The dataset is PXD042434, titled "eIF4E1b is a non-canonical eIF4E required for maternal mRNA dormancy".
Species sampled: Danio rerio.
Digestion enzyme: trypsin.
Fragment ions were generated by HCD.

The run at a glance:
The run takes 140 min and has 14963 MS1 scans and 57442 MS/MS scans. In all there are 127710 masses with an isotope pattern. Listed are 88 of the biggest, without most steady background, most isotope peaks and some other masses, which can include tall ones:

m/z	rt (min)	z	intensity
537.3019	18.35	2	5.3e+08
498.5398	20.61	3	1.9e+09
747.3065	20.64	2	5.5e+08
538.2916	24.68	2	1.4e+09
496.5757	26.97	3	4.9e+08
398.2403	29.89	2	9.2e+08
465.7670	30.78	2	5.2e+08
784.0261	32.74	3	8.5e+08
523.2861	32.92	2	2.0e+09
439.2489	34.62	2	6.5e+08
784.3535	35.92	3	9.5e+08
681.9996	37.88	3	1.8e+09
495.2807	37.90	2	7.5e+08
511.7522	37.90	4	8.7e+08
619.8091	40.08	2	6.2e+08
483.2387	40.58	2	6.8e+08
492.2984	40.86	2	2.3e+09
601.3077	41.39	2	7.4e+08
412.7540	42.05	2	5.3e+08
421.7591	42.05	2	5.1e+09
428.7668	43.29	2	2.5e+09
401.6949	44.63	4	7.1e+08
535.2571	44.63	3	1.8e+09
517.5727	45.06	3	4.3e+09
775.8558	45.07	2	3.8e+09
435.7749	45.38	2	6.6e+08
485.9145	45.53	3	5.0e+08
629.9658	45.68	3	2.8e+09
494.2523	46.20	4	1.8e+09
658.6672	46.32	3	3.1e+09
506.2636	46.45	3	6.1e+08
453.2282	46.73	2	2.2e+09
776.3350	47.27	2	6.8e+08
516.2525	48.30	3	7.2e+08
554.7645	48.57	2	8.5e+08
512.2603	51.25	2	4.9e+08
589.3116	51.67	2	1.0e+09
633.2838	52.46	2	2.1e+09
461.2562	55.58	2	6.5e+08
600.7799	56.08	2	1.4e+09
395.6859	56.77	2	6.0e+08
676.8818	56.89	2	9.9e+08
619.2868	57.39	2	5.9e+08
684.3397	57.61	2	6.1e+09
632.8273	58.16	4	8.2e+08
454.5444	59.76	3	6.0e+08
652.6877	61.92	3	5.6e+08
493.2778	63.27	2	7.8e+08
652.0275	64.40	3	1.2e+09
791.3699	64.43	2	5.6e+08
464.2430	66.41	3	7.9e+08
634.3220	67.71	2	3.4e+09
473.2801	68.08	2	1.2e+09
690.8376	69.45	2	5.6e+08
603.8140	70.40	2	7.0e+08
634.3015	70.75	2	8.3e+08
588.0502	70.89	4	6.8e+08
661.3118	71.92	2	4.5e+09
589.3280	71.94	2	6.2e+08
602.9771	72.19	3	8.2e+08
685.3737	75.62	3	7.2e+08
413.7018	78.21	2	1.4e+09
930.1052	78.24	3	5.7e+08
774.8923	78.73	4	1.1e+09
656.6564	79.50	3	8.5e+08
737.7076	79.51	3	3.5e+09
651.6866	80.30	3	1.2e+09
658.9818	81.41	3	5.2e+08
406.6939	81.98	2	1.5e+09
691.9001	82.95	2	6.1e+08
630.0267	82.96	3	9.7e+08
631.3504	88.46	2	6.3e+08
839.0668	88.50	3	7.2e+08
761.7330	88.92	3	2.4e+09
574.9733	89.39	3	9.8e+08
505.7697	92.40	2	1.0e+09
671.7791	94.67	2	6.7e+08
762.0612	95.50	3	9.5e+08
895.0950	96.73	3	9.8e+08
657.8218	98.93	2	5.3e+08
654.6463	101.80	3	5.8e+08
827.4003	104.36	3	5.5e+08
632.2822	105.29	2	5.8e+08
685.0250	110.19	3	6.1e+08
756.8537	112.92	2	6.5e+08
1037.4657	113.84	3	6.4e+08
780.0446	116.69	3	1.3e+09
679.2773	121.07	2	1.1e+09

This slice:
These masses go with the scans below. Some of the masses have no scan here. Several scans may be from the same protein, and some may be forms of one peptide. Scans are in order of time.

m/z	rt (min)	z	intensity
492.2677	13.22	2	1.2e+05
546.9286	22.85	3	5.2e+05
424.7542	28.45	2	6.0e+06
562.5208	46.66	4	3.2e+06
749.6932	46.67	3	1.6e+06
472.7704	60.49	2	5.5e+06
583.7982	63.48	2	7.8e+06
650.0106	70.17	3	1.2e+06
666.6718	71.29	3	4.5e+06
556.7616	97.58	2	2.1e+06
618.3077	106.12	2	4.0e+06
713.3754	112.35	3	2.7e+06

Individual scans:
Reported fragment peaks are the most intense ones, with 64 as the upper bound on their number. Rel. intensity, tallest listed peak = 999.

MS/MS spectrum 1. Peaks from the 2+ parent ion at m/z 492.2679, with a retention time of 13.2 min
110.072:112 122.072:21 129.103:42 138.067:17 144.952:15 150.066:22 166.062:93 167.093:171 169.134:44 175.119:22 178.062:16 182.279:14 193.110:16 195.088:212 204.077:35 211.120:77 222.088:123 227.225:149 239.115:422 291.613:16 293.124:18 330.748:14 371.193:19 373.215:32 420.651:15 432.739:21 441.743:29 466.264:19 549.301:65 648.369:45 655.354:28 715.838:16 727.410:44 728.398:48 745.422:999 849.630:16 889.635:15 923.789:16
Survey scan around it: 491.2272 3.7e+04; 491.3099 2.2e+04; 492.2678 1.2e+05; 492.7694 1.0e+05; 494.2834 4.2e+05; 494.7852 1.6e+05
Candidate sequences:
1. THPVSSISR [90%]
Interpreted peaks:
110.072	imm(H)
175.119	y1
211.120	a2
239.115	b2
371.193	int PVSS
373.215	y7 2+
432.739	y8-H2O 2+
441.743	y8 2+
549.301	y5
648.369	y6
727.410	y7-H2O
728.398	y7-NH3
745.422	y7

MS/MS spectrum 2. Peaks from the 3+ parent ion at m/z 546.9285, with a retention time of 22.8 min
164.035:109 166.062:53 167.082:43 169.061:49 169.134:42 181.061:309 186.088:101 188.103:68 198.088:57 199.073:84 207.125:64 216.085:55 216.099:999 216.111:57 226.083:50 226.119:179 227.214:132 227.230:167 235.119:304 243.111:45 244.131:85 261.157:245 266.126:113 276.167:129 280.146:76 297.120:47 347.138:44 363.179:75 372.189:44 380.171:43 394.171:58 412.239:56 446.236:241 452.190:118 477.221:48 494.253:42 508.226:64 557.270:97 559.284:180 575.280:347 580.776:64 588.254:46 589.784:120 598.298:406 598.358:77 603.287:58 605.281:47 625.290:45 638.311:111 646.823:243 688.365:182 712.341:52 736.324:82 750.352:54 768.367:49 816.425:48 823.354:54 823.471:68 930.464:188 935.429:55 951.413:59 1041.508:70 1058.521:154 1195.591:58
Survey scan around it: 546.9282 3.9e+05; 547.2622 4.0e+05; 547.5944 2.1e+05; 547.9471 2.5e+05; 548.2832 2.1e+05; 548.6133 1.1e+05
Candidate sequences:
1. SQMPHQNQLEGQNK [99%]
Interpreted peaks:
186.088	int GQ
188.103	a2
198.088	b2-H2O
199.073	b2-NH3
207.125	int PH-CO
216.099	b2
235.119	int PH
243.111	int QN
244.131	y2-NH3
261.157	y2
266.126	int HQ
347.138	b3
363.179	int PHQ
372.189	y3-NH3
380.171	int HQN
446.236	y4
477.221	int PHQN
508.226	int HQNQ
557.270	y5-H2O
575.280	y5
589.784	y10-NH3 2+
598.298	y10 2+
605.281	int PHQNQ
638.311	y11-NH3 2+
646.823	y11 2+
688.365	y6
712.341	y12 2+
816.425	y7
823.354	b7
930.464	y8
951.413	b8
1041.508	y9-NH3
1058.521	y9
1195.591	y10

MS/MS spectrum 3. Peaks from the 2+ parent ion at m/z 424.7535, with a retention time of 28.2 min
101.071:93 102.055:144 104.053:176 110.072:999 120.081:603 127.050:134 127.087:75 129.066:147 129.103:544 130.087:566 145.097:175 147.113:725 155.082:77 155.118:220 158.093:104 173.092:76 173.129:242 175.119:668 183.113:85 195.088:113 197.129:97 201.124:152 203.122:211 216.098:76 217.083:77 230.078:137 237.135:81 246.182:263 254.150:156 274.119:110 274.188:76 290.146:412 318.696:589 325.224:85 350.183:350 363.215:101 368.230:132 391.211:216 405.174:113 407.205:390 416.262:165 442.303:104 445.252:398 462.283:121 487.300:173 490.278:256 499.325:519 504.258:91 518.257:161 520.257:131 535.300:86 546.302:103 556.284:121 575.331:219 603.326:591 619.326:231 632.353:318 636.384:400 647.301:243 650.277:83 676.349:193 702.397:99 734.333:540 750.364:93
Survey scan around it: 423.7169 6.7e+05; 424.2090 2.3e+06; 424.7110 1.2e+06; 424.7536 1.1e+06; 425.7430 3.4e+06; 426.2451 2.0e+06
Candidate sequences:
1. [Acetyl]-AVHGPVVK [99%]
Interpreted peaks:
110.072	imm(H)
129.103	y1-H2O
130.087	y1-NH3
147.113	y1
246.182	y2
254.150	int GPV
318.696	y6 2+
350.183	b3
368.230	y7 2+
391.211	int VHGP
407.205	b4
442.303	y4
499.325	y5
504.258	b5
575.331	a6
603.326	b6
636.384	y6
702.397	b7

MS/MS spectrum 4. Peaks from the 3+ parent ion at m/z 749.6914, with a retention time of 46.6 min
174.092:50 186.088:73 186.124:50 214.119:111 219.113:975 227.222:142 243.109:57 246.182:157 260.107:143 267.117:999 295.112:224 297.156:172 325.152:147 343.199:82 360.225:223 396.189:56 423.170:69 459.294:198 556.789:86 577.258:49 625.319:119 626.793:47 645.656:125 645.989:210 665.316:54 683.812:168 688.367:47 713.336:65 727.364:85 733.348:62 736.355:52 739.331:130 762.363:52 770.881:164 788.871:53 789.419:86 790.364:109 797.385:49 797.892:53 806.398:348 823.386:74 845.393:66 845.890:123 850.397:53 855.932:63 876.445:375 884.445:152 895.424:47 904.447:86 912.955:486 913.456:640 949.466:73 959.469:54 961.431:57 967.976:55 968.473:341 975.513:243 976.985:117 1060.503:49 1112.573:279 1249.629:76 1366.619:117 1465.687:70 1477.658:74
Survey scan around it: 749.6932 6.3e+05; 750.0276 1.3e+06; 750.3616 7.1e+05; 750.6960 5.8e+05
Candidate sequences:
1. YMQGGVASGFHHVSTNDVNVK [99%]
Interpreted peaks:
186.088	int QG
186.124	int VN-CO
214.119	int VN
243.109	int QGG
246.182	y2
260.107	int MQ
267.117	a2
295.112	b2
343.199	y3-NH3
360.225	y3
423.170	b3
459.294	y4
556.789	y10 2+
625.319	y11 2+
688.367	y6
727.364	y13 2+
762.363	y14-NH3 2+
770.881	y14 2+
789.419	y7
797.892	y15-NH3 2+
806.398	y15 2+
855.932	y16 2+
876.445	y8
884.445	y17 2+
904.447	y18-NH3 2+
912.955	y18 2+
913.456	y18 2+ isotope
967.976	y19-H2O 2+
968.473	y19-NH3 2+
975.513	y9
976.985	y19 2+
1112.573	y10
1249.629	y11

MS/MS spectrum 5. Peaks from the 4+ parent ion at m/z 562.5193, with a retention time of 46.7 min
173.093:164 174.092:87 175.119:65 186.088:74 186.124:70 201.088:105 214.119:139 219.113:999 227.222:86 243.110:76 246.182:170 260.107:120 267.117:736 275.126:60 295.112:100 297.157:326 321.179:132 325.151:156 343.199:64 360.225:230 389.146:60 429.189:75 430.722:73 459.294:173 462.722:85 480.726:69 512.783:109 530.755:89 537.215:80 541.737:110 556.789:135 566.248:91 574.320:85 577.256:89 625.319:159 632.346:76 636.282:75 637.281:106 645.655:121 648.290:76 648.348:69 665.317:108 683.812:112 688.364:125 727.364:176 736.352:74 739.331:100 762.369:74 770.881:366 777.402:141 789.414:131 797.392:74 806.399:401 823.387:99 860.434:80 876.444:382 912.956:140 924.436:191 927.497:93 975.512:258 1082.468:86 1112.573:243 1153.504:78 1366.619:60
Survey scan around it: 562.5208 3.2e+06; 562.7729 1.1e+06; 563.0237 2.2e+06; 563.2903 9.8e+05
The same neutral mass as scan 4, at another charge and at about the same time. Shared peaks include that scan's y9, y10, y10 2+, y11 2+, y13 2+, y14 2+, y15 2+ and y18 2+.
Candidate sequences:
1. YMQGGVASGFHHVSTNDVNVK [99%]
Interpreted peaks:
186.088	int QG
186.124	int VN-CO
214.119	int VN
243.110	int QGG
246.182	y2
260.107	int MQ
267.117	a2
275.126	int HH
295.112	b2
343.199	y3-NH3
360.225	y3
429.189	int SGFH
459.294	y4
537.215	b5
556.789	y10 2+
574.320	y5
625.319	y11 2+
636.282	b6
688.364	y6
727.364	y13 2+
762.369	y14-NH3 2+
770.881	y14 2+
789.414	y7
797.392	y15-H2O 2+
806.399	y15 2+
876.444	y8
912.956	y18 2+
975.512	y9
1112.573	y10

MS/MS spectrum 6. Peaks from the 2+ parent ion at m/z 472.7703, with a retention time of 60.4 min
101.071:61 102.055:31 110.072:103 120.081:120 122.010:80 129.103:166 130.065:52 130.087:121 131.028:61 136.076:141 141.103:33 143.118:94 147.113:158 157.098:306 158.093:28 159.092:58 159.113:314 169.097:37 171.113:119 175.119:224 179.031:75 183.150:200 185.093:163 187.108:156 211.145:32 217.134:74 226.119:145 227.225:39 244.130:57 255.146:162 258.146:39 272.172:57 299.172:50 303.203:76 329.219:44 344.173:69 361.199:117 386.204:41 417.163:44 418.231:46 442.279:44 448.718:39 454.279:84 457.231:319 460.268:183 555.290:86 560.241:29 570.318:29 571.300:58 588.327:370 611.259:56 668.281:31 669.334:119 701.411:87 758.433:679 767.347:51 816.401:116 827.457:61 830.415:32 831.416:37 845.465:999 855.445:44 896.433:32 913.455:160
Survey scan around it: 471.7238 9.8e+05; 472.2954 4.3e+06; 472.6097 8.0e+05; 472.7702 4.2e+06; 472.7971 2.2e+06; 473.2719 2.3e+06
Candidate sequences:
1. VSGLQVWR [99%]
Interpreted peaks:
101.071	imm(Q)
143.118	int GL-CO
158.093	y1-NH3
159.092	imm(W)
159.113	a2
169.097	b2-H2O
171.113	int GL
175.119	y1
187.108	b2
226.119	b3-H2O
244.130	b3
258.146	int SGL
299.172	int GLQ
344.173	y2-NH3
361.199	y2
386.204	int SGLQ
460.268	y3
570.318	y4-H2O
571.300	y4-NH3
588.327	y4
701.411	y5
758.433	y6
827.457	y7-H2O
845.465	y7

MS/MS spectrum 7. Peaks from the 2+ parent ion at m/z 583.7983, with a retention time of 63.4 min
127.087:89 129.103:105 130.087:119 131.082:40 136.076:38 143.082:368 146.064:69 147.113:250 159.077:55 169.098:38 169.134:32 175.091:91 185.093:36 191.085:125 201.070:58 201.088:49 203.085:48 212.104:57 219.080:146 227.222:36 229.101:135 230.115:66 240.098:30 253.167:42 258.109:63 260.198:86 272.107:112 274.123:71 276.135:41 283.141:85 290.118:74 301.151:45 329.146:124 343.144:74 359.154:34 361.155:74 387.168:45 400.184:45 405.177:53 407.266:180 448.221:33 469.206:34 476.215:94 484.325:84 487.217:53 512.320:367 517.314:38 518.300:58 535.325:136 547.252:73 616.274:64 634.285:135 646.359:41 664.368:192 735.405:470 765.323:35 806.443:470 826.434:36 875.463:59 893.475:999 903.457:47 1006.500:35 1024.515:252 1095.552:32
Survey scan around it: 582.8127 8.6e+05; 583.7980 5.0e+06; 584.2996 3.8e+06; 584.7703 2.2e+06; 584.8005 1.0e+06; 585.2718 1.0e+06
Candidate sequences:
1. AAMSAAEQFIK [99%]
Interpreted peaks:
129.103	y1-H2O
130.087	y1-NH3
131.082	int SA-CO
143.082	b2
147.113	y1
159.077	int SA
175.091	int AM-CO
191.085	int MS-CO
201.070	int MS-H2O
201.088	int AE
203.085	int AM
212.104	int SAA-H2O
219.080	int MS
230.115	int SAA
240.098	int EQ-H2O
258.109	int EQ
260.198	y2
272.107	int AMS-H2O
274.123	b3
276.135	int QF
290.118	int AMS
329.146	int AEQ
343.144	b4-H2O
359.154	int SAAE
361.155	b4
387.168	int EQF-H2O
400.184	int AAEQ
405.177	int EQF
407.266	y3
476.215	int AEQF
517.314	y4-H2O
518.300	y4-NH3
535.325	y4
646.359	y5-H2O
664.368	y5
735.405	y6
806.443	y7
875.463	y8-H2O
893.475	y8
1006.500	y9-H2O
1024.515	y9
1095.552	y10

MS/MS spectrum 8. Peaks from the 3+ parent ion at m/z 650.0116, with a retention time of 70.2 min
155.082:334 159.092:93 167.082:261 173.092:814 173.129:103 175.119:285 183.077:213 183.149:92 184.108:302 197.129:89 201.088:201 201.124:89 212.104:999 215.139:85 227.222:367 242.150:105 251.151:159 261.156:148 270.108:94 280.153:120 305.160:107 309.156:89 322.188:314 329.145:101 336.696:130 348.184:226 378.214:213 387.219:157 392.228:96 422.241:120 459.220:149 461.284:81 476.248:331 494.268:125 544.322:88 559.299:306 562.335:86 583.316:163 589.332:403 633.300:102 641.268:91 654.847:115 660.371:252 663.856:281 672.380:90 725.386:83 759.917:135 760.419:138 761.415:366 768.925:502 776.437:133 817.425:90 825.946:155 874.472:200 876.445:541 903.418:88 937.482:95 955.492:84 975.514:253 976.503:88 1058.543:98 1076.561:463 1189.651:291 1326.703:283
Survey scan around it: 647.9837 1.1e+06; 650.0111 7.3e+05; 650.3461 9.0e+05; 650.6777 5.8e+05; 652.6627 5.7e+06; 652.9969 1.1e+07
Candidate sequences:
1. EAPNPIHLTVDTALQSNK [99%]
Interpreted peaks:
173.092	a2
173.129	int TV-CO
183.077	b2-H2O
184.108	int PN-CO
197.129	int LT-H2O
201.088	b2
201.124	int TV
212.104	int PN
215.139	int LT
242.150	int LQ
251.151	int IH
261.156	y2
309.156	int PNP
422.241	int PNPI
459.220	y4-NH3
476.248	y4
559.299	int PNPIH
562.335	int PIHLT
583.316	y16 3+
589.332	y5
654.847	y12-H2O 2+
660.371	y6
663.856	y12 2+
672.380	int PNPIHL
759.917	y14-H2O 2+
760.419	y14-NH3 2+
761.415	y7
768.925	y14 2+
825.946	y15 2+
874.472	y16 2+
876.445	y8
975.514	y9
1058.543	y10-H2O
1076.561	y10
1189.651	y11
1326.703	y12

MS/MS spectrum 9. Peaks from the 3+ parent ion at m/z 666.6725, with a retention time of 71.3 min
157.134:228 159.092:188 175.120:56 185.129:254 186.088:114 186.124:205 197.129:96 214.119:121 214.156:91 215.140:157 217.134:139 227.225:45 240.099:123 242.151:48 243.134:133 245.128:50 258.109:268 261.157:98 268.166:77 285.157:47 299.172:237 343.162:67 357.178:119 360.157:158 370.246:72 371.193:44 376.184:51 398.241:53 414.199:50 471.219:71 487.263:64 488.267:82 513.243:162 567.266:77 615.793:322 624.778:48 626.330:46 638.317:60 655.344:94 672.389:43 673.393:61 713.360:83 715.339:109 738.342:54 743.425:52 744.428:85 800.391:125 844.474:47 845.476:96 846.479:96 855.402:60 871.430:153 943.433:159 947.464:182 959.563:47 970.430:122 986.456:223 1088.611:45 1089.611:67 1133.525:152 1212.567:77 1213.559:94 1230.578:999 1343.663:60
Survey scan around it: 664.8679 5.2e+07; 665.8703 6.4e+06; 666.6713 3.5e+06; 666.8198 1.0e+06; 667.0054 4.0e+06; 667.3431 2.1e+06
Candidate sequences:
1. IANVEQIPFDASSLHDNK [99%]
Interpreted peaks:
157.134	a2
185.129	b2
186.088	int AN
186.124	int NV-CO
214.119	int NV
214.156	int QI-CO
217.134	int PF-CO
240.099	int EQ-H2O
242.151	int QI
245.128	int PF
258.109	int EQ
261.157	y2
285.157	int ANV
299.172	b3
343.162	int NVE
357.178	int VEQ
360.157	int PFD
370.246	a4
371.193	int EQI
376.184	y3
398.241	b4
414.199	int ANVE
471.219	int NVEQ
513.243	y4
567.266	y10 2+
615.793	y11 2+
626.330	y5
638.317	b6-NH3
655.344	b6
713.360	y6
800.391	y7
871.430	y8
986.456	y9
1133.525	y10
1212.567	y11-H2O
1213.559	y11-NH3
1230.578	y11
1343.663	y12

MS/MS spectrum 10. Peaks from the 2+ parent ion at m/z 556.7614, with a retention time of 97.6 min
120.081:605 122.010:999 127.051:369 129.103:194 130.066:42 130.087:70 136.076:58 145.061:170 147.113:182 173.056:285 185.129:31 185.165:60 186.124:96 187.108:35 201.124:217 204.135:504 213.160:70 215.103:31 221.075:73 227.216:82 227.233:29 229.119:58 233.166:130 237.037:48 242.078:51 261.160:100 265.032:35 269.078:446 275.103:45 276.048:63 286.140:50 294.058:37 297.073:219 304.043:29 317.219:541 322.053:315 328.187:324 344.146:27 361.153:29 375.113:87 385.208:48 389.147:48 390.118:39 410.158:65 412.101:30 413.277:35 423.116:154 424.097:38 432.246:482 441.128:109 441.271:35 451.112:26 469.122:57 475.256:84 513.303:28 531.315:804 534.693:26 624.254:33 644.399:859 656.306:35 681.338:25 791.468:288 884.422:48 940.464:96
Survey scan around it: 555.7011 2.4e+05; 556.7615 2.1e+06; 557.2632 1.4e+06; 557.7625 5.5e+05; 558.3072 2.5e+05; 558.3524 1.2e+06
Candidate sequences:
1. GDC[+45.9877]FIVDLGK [90%]
Interpreted peaks:
120.081	imm(F)
129.103	y1-H2O
130.087	y1-NH3
145.061	a2
147.113	y1
173.056	b2
185.165	int IV-CO
186.124	y2-H2O
187.108	y2-NH3
201.124	int DL-CO
204.135	y2
213.160	int IV
215.103	int VD
229.119	int DL
233.166	int FI-CO
237.037	int DC[+45.9877]-CO
261.160	int FI
265.032	int DC[+45.9877]
269.078	int C[+45.9877]F-CO
286.140	int DLG
294.058	a3
297.073	int C[+45.9877]F
304.043	b3-H2O
317.219	y3
322.053	b3
328.187	int IVD
385.208	int VDLG
410.158	int C[+45.9877]FI
412.101	int DC[+45.9877]F
432.246	y4
441.128	a4
441.271	int IVDL
451.112	b4-H2O
469.122	b4
475.256	int FIVD
513.303	y5-H2O
531.315	y5
644.399	y6
791.468	y7
940.464	y8

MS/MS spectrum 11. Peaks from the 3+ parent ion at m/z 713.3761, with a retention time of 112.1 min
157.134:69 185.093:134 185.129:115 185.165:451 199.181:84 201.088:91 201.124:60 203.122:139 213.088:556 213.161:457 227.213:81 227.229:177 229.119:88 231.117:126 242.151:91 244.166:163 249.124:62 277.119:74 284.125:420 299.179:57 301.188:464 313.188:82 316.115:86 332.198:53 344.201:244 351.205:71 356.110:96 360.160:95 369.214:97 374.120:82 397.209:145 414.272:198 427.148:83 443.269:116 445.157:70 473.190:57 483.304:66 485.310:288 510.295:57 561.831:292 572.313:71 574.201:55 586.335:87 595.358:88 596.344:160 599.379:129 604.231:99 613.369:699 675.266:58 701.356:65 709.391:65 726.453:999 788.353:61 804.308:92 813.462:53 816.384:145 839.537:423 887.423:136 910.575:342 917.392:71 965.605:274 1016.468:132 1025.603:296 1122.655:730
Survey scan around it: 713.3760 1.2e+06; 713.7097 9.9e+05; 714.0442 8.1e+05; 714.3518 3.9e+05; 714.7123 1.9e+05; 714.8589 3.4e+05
Candidate sequences:
1. LVMVEEDAEPDALIQALGPK [99%]
Interpreted peaks:
157.134	int AL-CO
185.093	int PD-CO
185.129	int AL
185.165	a2
201.088	int AE
201.124	int VE-CO
203.122	int VM-CO
213.088	int PD
213.161	b2
229.119	int VE
231.117	int VM
242.151	int IQ
244.166	y2
284.125	int PDA
301.188	y3
313.188	int IQA
316.115	int EDA
344.201	b3
356.110	int EED-H2O
360.160	int MVE
374.120	int EED
397.209	int PDAL
414.272	y4
443.269	b4
445.157	int EEDA
473.190	int VEED
485.310	y5
510.295	int PDALI
561.831	y11 2+
572.313	b5
596.344	y6-NH3
613.369	y6
701.356	b6
726.453	y7
816.384	b7
839.537	y8
887.423	b8
910.575	y9
1016.468	b9
1025.603	y10
1122.655	y11

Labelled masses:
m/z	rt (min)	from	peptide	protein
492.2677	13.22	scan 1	THPVSSISR	xrn1
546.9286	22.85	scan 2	SQMPHQNQLEGQNK	xrn1
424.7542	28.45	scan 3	[Acetyl]-AVHGPVVK	eif3f
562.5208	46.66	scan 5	YMQGGVASGFHHVSTNDVNVK	scinlb
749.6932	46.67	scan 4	YMQGGVASGFHHVSTNDVNVK	scinlb
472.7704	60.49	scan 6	VSGLQVWR	scinlb
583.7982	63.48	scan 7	AAMSAAEQFIK	scinlb
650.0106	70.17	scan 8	EAPNPIHLTVDTALQSNK	eif3f
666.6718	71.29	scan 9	IANVEQIPFDASSLHDNK	scinlb
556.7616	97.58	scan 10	GDC[+45.9877]FIVDLGK	scinlb
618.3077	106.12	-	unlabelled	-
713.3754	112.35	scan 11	LVMVEEDAEPDALIQALGPK	scinlb

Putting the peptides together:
- Scans 1 and 2: 2 peptides of 5'-3' exoribonuclease 1 (xrn1, F1Q4U5). These scans cover residues 1035-1043 and 1286-1299 of its 1697 residues.
- Scans 3 and 8: 2 peptides of Eukaryotic translation initiation factor 3 subunit F (eif3f, A0A8M1NXK7). These scans cover residues 2-9 and 109-126 of its 273 residues.
- Scans 4, 5, 6, 7, 9, 10 and 11: 6 peptides of Macrophage-capping protein (scinlb, A5PMZ3). These scans cover residues 13-20, 111-131, 157-166, 202-221, 301-311 and 358-375 of its 720 residues.